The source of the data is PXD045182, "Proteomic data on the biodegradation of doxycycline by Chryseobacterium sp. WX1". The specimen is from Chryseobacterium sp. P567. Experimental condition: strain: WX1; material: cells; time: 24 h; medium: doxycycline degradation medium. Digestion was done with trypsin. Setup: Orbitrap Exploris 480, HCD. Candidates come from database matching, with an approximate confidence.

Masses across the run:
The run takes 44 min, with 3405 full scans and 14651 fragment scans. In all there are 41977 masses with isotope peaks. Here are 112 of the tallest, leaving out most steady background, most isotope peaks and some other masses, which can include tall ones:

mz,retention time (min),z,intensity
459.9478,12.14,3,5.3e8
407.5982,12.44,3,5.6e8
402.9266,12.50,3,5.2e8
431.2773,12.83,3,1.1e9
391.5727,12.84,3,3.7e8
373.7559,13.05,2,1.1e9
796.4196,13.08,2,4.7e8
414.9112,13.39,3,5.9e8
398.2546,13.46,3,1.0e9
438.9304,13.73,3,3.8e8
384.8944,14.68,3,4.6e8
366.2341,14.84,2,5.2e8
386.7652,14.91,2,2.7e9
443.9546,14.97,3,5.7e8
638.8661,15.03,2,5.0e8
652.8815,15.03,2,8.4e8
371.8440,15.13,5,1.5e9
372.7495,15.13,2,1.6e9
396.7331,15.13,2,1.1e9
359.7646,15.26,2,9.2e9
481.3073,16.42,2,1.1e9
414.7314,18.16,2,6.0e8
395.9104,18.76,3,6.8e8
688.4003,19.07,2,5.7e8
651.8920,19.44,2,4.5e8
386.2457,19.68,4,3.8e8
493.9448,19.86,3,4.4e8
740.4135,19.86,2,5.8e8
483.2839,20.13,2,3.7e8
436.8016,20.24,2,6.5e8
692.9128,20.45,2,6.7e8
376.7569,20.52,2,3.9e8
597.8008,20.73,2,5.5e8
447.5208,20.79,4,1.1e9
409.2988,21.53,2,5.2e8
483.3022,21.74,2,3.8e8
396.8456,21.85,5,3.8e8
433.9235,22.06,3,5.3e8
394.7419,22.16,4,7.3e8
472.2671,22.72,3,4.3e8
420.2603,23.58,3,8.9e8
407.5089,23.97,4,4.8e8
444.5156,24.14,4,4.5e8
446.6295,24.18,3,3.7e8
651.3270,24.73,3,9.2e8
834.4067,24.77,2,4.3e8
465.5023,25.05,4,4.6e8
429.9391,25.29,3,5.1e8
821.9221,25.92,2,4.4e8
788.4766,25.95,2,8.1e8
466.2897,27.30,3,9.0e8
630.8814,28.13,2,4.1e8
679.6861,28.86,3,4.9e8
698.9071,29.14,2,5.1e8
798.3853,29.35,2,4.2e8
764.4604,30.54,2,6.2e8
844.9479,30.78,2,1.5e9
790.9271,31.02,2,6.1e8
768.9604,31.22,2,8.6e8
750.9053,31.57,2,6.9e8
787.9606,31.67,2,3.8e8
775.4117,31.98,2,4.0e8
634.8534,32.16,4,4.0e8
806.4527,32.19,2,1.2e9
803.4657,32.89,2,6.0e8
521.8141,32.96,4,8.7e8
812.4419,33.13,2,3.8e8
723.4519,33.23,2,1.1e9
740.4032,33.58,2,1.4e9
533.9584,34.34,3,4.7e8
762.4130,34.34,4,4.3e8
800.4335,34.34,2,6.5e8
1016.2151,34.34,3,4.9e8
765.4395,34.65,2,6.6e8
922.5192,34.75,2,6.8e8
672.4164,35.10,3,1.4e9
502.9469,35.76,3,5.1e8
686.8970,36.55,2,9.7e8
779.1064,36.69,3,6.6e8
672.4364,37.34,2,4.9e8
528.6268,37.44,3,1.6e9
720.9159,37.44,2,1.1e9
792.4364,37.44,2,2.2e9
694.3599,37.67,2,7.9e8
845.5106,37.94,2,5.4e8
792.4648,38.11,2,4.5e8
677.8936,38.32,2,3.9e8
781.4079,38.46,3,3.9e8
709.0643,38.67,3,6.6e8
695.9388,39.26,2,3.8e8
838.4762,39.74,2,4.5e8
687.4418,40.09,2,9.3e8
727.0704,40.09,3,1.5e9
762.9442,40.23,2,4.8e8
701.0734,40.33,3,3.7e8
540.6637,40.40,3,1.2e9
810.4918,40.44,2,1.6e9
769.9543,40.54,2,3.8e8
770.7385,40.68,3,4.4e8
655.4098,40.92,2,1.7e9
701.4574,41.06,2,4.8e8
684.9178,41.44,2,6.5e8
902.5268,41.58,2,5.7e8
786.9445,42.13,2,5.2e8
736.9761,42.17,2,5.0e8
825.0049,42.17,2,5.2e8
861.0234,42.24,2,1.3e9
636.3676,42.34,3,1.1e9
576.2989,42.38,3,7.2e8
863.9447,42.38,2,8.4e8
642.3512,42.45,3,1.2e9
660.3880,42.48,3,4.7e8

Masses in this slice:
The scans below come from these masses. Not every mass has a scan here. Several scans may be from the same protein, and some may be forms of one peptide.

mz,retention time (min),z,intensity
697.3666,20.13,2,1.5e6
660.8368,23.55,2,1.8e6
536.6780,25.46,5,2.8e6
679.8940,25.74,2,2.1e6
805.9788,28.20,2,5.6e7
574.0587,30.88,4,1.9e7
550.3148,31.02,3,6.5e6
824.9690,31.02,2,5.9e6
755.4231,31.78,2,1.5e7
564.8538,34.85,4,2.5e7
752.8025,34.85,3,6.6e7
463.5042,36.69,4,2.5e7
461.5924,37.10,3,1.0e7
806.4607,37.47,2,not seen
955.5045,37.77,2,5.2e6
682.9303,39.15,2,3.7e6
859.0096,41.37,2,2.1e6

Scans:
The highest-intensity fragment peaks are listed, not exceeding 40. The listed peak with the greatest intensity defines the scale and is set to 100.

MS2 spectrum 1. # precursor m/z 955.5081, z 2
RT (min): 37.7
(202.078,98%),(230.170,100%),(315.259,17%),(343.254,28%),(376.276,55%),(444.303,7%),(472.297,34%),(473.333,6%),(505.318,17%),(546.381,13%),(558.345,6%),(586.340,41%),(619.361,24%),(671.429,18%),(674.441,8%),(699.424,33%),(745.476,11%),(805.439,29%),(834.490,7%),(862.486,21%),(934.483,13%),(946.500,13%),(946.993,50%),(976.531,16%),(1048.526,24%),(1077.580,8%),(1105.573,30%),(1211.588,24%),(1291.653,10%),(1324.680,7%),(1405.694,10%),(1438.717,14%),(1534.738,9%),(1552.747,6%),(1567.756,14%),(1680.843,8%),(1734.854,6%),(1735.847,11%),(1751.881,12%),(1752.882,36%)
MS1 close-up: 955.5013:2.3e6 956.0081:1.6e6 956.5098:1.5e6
Match: [TMT6plex]-LENLYNEWNEK[TMT6plex] (0.99)
Protein: Ribosomal RNA small subunit methyltransferase G (rsmG, A0A411DT92, Chryseobacterium indologenes)
Ion assignments: {"intact tag": 230.170, "y1": 376.276, "prec-NH3++": 946.993, "b3": 586.340, "b2": 472.297, "b4": 699.424, "b7": 1105.573, "y4": 805.439, "b1": 343.254, "y7": 1211.588, "y6": 1048.526, "y3": 619.361, "b5": 862.486, "a4": 671.429, "a1": 315.259, "y2": 505.318, "b6": 976.531, "y9": 1438.717, "y10": 1567.756, "y5": 934.483, "prec-H2O++": 946.500, "b8": 1291.653, "b9": 1405.694, "b10": 1534.738, "a7": 1077.580, "a2": 444.303, "y8": 1324.680, "a5": 834.490, "a3": 558.345}

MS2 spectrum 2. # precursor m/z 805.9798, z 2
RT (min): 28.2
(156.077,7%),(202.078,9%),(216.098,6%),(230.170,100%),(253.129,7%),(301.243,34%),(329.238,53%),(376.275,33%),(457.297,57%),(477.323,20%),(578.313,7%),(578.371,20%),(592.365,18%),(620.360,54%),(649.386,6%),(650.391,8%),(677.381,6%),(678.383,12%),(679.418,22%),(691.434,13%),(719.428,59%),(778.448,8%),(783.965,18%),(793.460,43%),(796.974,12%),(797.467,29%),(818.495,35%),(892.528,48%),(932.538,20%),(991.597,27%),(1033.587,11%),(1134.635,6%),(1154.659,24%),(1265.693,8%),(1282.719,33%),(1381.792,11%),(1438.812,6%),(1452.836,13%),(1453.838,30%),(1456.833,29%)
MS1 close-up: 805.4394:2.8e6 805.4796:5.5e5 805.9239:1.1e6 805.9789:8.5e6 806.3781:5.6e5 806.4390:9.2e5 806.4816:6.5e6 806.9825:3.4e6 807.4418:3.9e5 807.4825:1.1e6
Match: [TMT6plex]-VQYVVNTTTK[TMT6plex] (0.99)
Protein: Carbamoyl phosphate synthase large chain (carB, A0A411DKQ7, Chryseobacterium indologenes)
Ion assignments: {"intact tag": 230.170, "b4": 719.428, "b2": 457.297, "b3": 620.360, "b1": 329.238, "y6": 892.528, "y5": 793.460, "b5": 818.495, "a1": 301.243, "y1": 376.275, "y9": 1282.719, "prec-NH3++": 797.467, "y7": 991.597, "y8": 1154.659, "y4": 679.418, "y3": 578.371, "y2": 477.323, "b6": 932.538, "a3": 592.365, "a4": 691.434, "prec-H2O++": 796.974, "b7": 1033.587, "y9-NH3": 1265.693, "b8": 1134.635, "internal NT": 216.098}

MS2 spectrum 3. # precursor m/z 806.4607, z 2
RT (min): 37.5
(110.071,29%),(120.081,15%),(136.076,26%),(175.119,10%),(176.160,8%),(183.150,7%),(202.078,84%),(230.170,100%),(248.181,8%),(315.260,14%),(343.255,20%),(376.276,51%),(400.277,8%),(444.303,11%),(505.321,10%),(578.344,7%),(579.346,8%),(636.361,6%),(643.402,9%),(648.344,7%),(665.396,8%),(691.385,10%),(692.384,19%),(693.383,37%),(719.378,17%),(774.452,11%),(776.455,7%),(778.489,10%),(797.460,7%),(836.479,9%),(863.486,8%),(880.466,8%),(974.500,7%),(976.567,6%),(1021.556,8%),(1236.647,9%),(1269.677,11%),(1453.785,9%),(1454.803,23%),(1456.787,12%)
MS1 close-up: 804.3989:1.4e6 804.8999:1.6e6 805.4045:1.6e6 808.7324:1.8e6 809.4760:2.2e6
Match: [TMT6plex]-LTFGQSLMEK[TMT6plex] (0.99)
Protein: Cell division protein FtsA (ftsA, A0A411DSB3, Chryseobacterium indologenes)
Ion assignments: {"intact tag": 230.170, "y1": 376.276, "b1": 343.255, "F immonium": 120.081, "a1": 315.260, "b2": 444.303, "y9": 1269.677, "y2": 505.321, "b9": 1236.647, "y5": 836.479, "y7": 1021.556, "b6": 863.486, "b5": 776.455, "prec-H2O++": 797.460, "b7": 976.567, "y3": 636.361}

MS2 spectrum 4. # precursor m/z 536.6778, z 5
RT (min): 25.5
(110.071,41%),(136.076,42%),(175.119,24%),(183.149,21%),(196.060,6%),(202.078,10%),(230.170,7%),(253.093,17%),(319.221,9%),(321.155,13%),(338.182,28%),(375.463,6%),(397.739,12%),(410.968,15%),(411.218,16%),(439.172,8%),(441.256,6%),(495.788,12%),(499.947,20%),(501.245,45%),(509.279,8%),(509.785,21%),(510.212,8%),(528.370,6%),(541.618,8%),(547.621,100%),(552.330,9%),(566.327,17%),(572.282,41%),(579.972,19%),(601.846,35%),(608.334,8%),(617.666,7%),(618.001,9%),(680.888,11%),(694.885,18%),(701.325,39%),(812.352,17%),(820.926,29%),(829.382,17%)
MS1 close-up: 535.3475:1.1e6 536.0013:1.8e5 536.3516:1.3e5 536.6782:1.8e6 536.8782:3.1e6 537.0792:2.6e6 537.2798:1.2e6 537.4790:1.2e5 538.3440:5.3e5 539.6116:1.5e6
Match: LGK[TMT6plex]HESHLAWHDPLQEAYYR (0.99)
Protein: OmpA family protein (EU348_05915, A0A411DK75, Chryseobacterium indologenes)
Ion assignments: {"b12+++": 547.621, "y3": 501.245, "Y immonium": 136.076, "y4": 572.282, "H immonium": 110.071, "y5": 701.325, "b9++": 601.846, "b12++": 820.926, "y2": 338.182, "y1": 175.119, "b7++": 509.785, "b13+++": 579.972, "b10++": 694.885, "y6-NH3": 812.352, "b8++": 566.327, "y6": 829.382, "internal HD": 253.093, "y2-NH3": 321.155, "b5++": 397.739, "b14+++ M+1": 618.001, "b11+++": 509.279, "internal WHD": 439.172, "internal AWHD": 510.212, "intact tag": 230.170, "b14+++": 617.666, "b3": 528.370, "b6++": 441.256}

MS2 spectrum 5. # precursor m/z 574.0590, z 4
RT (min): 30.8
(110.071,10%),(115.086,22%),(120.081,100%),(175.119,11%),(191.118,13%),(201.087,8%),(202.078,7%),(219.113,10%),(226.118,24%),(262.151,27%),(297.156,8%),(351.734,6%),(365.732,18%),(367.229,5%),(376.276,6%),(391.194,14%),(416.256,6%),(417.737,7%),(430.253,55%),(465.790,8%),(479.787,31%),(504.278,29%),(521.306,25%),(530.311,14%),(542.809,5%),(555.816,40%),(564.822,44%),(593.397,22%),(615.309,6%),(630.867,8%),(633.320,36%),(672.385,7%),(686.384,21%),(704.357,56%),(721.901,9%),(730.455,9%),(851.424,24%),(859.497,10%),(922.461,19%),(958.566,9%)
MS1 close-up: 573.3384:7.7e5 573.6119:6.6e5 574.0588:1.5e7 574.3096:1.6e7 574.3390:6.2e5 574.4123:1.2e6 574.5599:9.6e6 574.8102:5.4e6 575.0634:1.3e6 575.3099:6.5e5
Match: [TMT6plex]-HLIHEVTSPQAFAELESR (0.99)
Protein: 3-isopropylmalate dehydratase large subunit (leuC, A0A411DN13, Chryseobacterium indologenes)
Ion assignments: {"F immonium": 120.081, "y6": 704.357, "b5++": 430.253, "b8-H2O++": 564.822, "y5": 633.320, "b6++": 479.787, "y4": 504.278, "y2": 262.151, "b7-H2O++": 521.306, "y7": 851.424, "internal PQ": 226.118, "b3": 593.397, "b10++": 686.384, "y8": 922.461, "b4++": 365.732, "b7++": 530.311, "y3": 391.194, "internal AF-CO": 191.118, "y1": 175.119, "H immonium": 110.071, "b5": 859.497, "internal AF": 219.113, "b11++": 721.901, "b6": 958.566, "b4": 730.455, "internal AE": 201.087, "internal PQA": 297.156, "y5-H2O": 615.309, "b1": 367.229}

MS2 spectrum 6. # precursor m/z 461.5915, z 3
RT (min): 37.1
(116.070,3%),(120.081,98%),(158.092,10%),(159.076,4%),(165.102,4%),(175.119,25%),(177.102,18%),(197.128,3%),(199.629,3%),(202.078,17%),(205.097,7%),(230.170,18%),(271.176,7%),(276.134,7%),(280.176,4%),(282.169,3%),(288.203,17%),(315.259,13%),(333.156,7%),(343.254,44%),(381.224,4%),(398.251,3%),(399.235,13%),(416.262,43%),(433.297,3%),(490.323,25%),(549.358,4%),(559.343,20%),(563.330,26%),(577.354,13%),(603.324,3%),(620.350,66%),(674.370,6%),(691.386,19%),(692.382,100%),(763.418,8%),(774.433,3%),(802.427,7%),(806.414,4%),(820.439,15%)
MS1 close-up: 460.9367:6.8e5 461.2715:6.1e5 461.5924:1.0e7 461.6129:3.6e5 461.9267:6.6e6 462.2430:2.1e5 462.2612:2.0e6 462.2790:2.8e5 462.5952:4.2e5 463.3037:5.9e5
Match: [TMT6plex]-IFSDAGFQIR (0.99)
Protein: 3-isopropylmalate dehydratase large subunit (leuC, A0A411DN13, Chryseobacterium indologenes)
Ion assignments: {"b4": 692.382, "F immonium": 120.081, "y5": 620.350, "b1": 343.254, "y3": 416.262, "y4": 563.330, "y1": 175.119, "b2": 490.323, "b3-H2O": 559.343, "y6": 691.386, "intact tag": 230.170, "internal GF-CO": 177.102, "y2": 288.203, "b6": 820.439, "b3": 577.354, "y3-NH3": 399.235, "a1": 315.259, "y1-NH3": 158.092, "b5": 763.418, "b6-H2O": 802.427, "y2-NH3": 271.176, "internal GF": 205.097, "internal FQ": 276.134, "internal GFQ": 333.156, "b4-H2O": 674.370, "y7": 806.414, "a3": 549.358, "y5-NH3": 603.324, "y4++": 282.169, "y3-H2O": 398.251}

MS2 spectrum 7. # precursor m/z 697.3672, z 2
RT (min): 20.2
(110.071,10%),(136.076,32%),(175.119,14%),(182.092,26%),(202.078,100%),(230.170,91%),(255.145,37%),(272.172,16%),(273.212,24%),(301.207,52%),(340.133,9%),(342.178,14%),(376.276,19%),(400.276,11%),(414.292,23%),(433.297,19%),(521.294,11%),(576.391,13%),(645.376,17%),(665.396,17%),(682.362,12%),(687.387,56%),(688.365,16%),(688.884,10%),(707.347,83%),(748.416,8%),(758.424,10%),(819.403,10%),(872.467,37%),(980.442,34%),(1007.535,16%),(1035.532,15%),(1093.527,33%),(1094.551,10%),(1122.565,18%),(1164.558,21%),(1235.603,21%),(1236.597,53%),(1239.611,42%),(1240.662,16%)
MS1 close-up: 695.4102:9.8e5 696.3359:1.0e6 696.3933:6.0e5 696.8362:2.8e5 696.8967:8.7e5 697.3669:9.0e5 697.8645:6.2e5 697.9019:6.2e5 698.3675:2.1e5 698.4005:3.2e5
Match: [TMT6plex]-ALGTDAGGYSPR (0.99)
Protein: Carboxypeptidase Q (EG352_01600, A0AAD1DTS3, Chryseobacterium indologenes)
Ion assignments: {"intact tag": 230.170, "y7": 707.347, "b5": 687.387, "b1": 301.207, "b8": 872.467, "y2-NH3": 255.145, "y10": 980.442, "y11": 1093.527, "Y immonium": 136.076, "a1": 273.212, "b2": 414.292, "b10": 1122.565, "prec-H2O++": 688.365, "a9": 1007.535, "y2": 272.172, "b9": 1035.532, "y1": 175.119, "y3-NH3": 342.178, "b6": 758.424}

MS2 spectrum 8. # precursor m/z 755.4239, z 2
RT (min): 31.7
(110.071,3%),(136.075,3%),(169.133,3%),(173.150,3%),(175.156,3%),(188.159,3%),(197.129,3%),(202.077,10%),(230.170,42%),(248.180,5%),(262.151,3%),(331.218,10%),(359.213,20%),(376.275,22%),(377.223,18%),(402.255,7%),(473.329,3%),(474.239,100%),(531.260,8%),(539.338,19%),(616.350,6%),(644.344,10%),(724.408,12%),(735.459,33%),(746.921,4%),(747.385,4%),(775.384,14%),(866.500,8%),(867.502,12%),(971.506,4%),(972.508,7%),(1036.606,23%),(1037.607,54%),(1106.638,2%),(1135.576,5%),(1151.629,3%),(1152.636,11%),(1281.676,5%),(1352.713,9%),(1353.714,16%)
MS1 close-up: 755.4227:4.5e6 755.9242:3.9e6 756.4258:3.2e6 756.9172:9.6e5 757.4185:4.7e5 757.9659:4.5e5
Match: [TMT6plex]-EN[Deamidated]GIMPVYK[TMT6plex] (0.99)
Protein: Carbamoyl phosphate synthase large chain (carB, A0A411DKQ7, Chryseobacterium indologenes)
Ion assignments: {"b2": 474.239, "intact tag": 230.170, "y4": 735.459, "y7": 1036.606, "y1": 376.275, "b1": 359.213, "y2": 539.338, "b5": 775.384, "b4": 644.344, "a1": 331.218, "b3": 531.260, "y5": 866.500, "a4": 616.350, "b7": 971.506, "a5": 747.385, "y8": 1151.629, "internal PV-CO": 169.133, "internal PV": 197.129, "Y immonium": 136.075}

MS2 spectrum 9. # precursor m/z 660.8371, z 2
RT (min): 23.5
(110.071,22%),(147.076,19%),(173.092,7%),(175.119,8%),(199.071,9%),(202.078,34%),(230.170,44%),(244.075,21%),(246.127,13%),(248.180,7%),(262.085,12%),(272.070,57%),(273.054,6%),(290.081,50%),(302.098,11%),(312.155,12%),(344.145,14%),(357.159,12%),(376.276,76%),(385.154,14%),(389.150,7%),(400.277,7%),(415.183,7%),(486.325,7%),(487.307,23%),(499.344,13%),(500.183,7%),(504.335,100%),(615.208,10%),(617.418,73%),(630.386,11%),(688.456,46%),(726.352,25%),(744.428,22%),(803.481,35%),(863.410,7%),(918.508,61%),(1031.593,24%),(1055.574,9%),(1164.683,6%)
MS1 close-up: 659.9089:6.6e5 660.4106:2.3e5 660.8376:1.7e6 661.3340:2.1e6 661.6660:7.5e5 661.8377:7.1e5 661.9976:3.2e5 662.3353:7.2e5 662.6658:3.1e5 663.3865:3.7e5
Match: EC[Carbamidomethyl]IDDALQK[TMT6plex] (0.99)
Protein: NADP-dependent glyceraldehyde-3-phosphate dehydrogenase (EU348_10230, A0A411DMF2, Chryseobacterium indologenes)
Ion assignments: {"y2": 504.335, "y1": 376.276, "y3": 617.418, "y6": 918.508, "b2-H2O": 272.070, "b2": 290.081, "y4": 688.456, "intact tag": 230.170, "y5": 803.481, "y7": 1031.593, "y2-NH3": 487.307, "b3-H2O": 385.154, "internal IDD": 344.145, "a2": 262.085, "internal DDA": 302.098, "b5-H2O": 615.208, "y2-H2O": 486.325, "internal IDDA": 415.183, "b4-H2O": 500.183, "internal C[Carbamidomethyl]ID": 389.150}

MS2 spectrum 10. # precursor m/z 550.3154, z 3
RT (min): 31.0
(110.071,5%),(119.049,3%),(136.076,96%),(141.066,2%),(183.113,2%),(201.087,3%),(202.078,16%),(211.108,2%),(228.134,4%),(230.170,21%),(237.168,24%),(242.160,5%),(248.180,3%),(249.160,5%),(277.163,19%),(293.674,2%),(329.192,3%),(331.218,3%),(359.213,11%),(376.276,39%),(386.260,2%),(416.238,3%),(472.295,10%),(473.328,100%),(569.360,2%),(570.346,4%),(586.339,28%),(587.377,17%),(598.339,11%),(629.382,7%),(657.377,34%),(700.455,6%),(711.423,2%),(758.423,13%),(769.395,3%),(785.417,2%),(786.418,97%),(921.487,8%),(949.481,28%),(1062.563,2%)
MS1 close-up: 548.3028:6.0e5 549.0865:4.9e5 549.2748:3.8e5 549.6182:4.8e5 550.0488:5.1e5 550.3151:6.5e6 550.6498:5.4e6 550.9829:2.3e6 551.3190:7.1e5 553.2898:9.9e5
Match: [TMT6plex]-ELNAEYLNPK[TMT6plex] (0.99)
Protein: DUF1684 domain-containing protein (EU348_14785, A0A411DPU1, Chryseobacterium indologenes)
Ion assignments: {"y2": 473.328, "b5": 786.418, "Y immonium": 136.076, "y1": 376.276, "b4": 657.377, "b6": 949.481, "b3": 586.339, "y2++": 237.168, "intact tag": 230.170, "a5": 758.423, "b1": 359.213, "b2": 472.295, "a6": 921.487, "a4": 629.382, "y4": 700.455, "internal LN": 228.134, "y3-NH3": 570.346, "a1": 331.218, "internal AE": 201.087, "b5-NH3": 769.395, "y3-H2O": 569.360, "b7": 1062.563}

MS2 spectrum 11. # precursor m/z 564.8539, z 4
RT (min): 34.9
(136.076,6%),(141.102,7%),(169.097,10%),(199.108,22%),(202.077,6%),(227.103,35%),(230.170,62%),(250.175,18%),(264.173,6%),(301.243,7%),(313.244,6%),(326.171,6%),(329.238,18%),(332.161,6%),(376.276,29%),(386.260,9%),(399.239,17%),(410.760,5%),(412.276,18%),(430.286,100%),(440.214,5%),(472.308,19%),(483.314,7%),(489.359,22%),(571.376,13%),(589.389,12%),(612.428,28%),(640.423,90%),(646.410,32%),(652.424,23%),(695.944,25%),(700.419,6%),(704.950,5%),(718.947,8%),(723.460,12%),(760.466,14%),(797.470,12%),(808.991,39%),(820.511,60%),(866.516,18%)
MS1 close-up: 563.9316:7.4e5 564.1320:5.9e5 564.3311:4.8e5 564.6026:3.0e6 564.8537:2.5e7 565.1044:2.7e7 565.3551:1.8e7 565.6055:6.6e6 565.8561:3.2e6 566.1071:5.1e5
Match: [TMT6plex]-VTPLPEVNK[TMT6plex]PAYLK[TMT6plex] (0.99)
Protein: NADP-dependent glyceraldehyde-3-phosphate dehydrogenase (EU348_10230, A0A411DMF2, Chryseobacterium indologenes)
Ion assignments: {"b2": 430.286, "b4": 640.423, "intact tag": 230.170, "y5": 820.511, "y10++": 808.991, "internal PE": 227.103, "y7++": 646.410, "y1": 376.276, "a4": 612.428, "y8++": 695.944, "y3": 652.424, "internal TP": 199.108, "y2": 489.359, "internal NK[TMT6plex]": 472.308, "b1": 329.238, "b6": 866.516, "b2-H2O": 412.276, "y9++": 760.466, "internal VNK[TMT6plex]": 571.376, "y6++": 589.389, "y4": 723.460, "internal PEVNK[TMT6plex]": 797.470, "internal PA": 169.097, "b9++": 718.947, "internal PA-CO": 141.102, "a1": 301.243, "Y immonium": 136.076, "internal EVNK[TMT6plex]": 700.419, "internal PEV": 326.171, "internal PAY": 332.161, "y5++": 410.760, "internal PEVN": 440.214}

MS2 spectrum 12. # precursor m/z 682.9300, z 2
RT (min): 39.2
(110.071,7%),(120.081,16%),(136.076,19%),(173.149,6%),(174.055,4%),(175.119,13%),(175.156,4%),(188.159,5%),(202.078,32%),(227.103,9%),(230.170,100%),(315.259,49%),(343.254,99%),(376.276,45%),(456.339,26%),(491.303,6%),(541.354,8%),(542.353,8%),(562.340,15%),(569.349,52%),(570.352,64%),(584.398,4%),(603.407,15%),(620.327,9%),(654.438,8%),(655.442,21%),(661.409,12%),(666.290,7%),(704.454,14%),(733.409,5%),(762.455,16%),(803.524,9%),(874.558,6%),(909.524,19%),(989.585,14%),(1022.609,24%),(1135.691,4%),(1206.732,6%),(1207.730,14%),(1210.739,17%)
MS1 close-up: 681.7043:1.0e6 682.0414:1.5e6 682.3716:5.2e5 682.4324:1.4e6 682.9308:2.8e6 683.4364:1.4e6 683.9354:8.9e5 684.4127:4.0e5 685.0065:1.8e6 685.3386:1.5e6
Match: [TMT6plex]-ILFTVADK[TMT6plex] (0.99)
Protein: Carbamoyl phosphate synthase large chain (carB, A0A411DKQ7, Chryseobacterium indologenes)
Ion assignments: {"intact tag": 230.170, "b1": 343.254, "a1": 315.259, "y1": 376.276, "b2": 456.339, "y7": 1022.609, "y6": 909.524, "F immonium": 120.081, "y5": 762.455, "y3": 562.340, "b3": 603.407, "b7": 989.585, "b4": 704.454, "y4": 661.409, "b5": 803.524, "b6": 874.558, "y2": 491.303}

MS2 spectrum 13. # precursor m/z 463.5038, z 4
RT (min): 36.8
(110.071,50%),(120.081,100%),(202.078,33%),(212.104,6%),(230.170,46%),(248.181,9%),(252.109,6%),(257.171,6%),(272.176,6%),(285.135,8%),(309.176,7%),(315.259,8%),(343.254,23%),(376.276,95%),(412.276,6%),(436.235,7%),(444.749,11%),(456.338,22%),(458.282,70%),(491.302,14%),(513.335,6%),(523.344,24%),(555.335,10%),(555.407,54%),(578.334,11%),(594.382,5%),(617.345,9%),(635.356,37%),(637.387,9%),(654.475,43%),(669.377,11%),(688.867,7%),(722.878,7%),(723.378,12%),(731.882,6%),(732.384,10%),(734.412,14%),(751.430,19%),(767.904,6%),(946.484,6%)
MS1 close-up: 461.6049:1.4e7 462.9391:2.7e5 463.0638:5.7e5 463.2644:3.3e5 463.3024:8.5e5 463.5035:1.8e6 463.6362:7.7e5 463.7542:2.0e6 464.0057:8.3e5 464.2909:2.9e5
Match: [TMT6plex]-LDPNFFHNNFK[TMT6plex] (0.99)
Protein: TlpA family protein disulfide reductase (EU348_21990, A0A411DTH9, Chryseobacterium indologenes)
Ion assignments: {"F immonium": 120.081, "y1": 376.276, "b2": 458.282, "H immonium": 110.071, "intact tag": 230.170, "y2": 523.344, "b1": 343.254, "y4": 751.430, "y5++": 444.749, "b4": 669.377, "b3": 555.335, "y3": 637.387, "a1": 315.259, "internal FH": 285.135, "y5-NH3++": 436.235, "b6-NH3": 946.484, "internal PN": 212.104, "internal HN": 252.109}

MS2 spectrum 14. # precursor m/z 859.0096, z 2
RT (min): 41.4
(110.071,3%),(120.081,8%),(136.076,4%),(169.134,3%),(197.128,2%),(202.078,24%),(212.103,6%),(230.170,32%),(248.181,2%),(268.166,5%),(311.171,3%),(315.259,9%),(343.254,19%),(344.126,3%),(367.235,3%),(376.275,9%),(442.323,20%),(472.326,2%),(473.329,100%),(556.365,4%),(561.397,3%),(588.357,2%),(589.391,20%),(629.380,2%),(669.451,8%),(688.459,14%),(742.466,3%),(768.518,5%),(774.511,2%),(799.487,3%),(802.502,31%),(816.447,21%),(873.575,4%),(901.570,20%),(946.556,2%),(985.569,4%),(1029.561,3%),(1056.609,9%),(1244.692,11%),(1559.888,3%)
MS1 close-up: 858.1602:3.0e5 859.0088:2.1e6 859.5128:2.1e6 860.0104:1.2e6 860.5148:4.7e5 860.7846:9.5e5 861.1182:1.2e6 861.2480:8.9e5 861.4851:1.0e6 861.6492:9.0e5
Match: [TMT6plex]-IVFVNVPMDPK[TMT6plex] (0.99)
Protein: Carboxypeptidase Q (EG352_01600, A0AAD1DTS3, Chryseobacterium indologenes)
Ion assignments: {"y2": 473.329, "intact tag": 230.170, "b5": 802.502, "y5": 816.447, "b6": 901.570, "b2": 442.323, "b3": 589.391, "b1": 343.254, "b4": 688.459, "b9": 1244.692, "a1": 315.259, "y1": 376.275, "F immonium": 120.081, "a6": 873.575, "a3": 561.397, "internal NVP": 311.171, "y7": 1029.561, "internal VP-CO": 169.134, "internal PMD": 344.126, "internal VP": 197.128, "a5": 774.511, "y3": 588.357}

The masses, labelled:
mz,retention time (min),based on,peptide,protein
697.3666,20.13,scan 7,[TMT6plex]-ALGTDAGGYSPR,Carboxypeptidase Q (A0AAD1DTS3)
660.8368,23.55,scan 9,EC[Carbamidomethyl]IDDALQK[TMT6plex],NADP-dependent glyceraldehyde-3-phosphate dehydrogenase (A0A411DMF2)
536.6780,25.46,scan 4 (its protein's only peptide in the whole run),LGK[TMT6plex]HESHLAWHDPLQEAYYR,OmpA family protein (A0A411DK75) (rests on one peptide)
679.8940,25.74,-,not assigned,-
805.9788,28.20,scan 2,[TMT6plex]-VQYVVNTTTK[TMT6plex],carB
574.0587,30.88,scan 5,[TMT6plex]-HLIHEVTSPQAFAELESR,leuC
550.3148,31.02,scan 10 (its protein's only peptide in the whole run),[TMT6plex]-ELNAEYLNPK[TMT6plex],DUF1684 domain-containing protein (A0A411DPU1) (rests on one peptide)
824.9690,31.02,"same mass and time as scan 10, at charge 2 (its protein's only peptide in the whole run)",[TMT6plex]-ELNAEYLNPK[TMT6plex],DUF1684 domain-containing protein (A0A411DPU1) (rests on one peptide)
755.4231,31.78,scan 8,[TMT6plex]-EN[Deamidated]GIMPVYK[TMT6plex],carB
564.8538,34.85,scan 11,[TMT6plex]-VTPLPEVNK[TMT6plex]PAYLK[TMT6plex],NADP-dependent glyceraldehyde-3-phosphate dehydrogenase (A0A411DMF2)
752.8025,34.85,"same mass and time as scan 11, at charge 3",[TMT6plex]-VTPLPEVNK[TMT6plex]PAYLK[TMT6plex],NADP-dependent glyceraldehyde-3-phosphate dehydrogenase (A0A411DMF2)
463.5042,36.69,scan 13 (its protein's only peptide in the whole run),[TMT6plex]-LDPNFFHNNFK[TMT6plex],TlpA family protein disulfide reductase (A0A411DTH9) (rests on one peptide)
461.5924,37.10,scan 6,[TMT6plex]-IFSDAGFQIR,leuC
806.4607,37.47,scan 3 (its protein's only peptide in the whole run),[TMT6plex]-LTFGQSLMEK[TMT6plex],ftsA (rests on one peptide)
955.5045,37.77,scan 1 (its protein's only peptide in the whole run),[TMT6plex]-LENLYNEWNEK[TMT6plex],rsmG (rests on one peptide)
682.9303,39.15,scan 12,[TMT6plex]-ILFTVADK[TMT6plex],carB
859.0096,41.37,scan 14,[TMT6plex]-IVFVNVPMDPK[TMT6plex],Carboxypeptidase Q (A0AAD1DTS3)

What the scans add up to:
- Scans 2, 8 and 12: 3 peptides of Carbamoyl phosphate synthase large chain (carB, A0A411DKQ7, Chryseobacterium indologenes). These scans cover residues 513-521, 939-946 and 1004-1013 of its 1059 residues.
- Scans 5 and 6: 2 peptides of 3-isopropylmalate dehydratase large subunit (leuC, A0A411DN13, Chryseobacterium indologenes). These scans cover residues 33-50 and 390-399 of its 462 residues.
- Scans 7 and 14: 2 peptides of Carboxypeptidase Q (EG352_01600, A0AAD1DTS3, Chryseobacterium indologenes). These scans cover residues 165-175 and 362-373 of its 468 residues.
- Scans 9 and 11: 2 peptides of NADP-dependent glyceraldehyde-3-phosphate dehydrogenase (EU348_10230, A0A411DMF2, Chryseobacterium indologenes). These scans cover residues 361-383 of its 543 residues.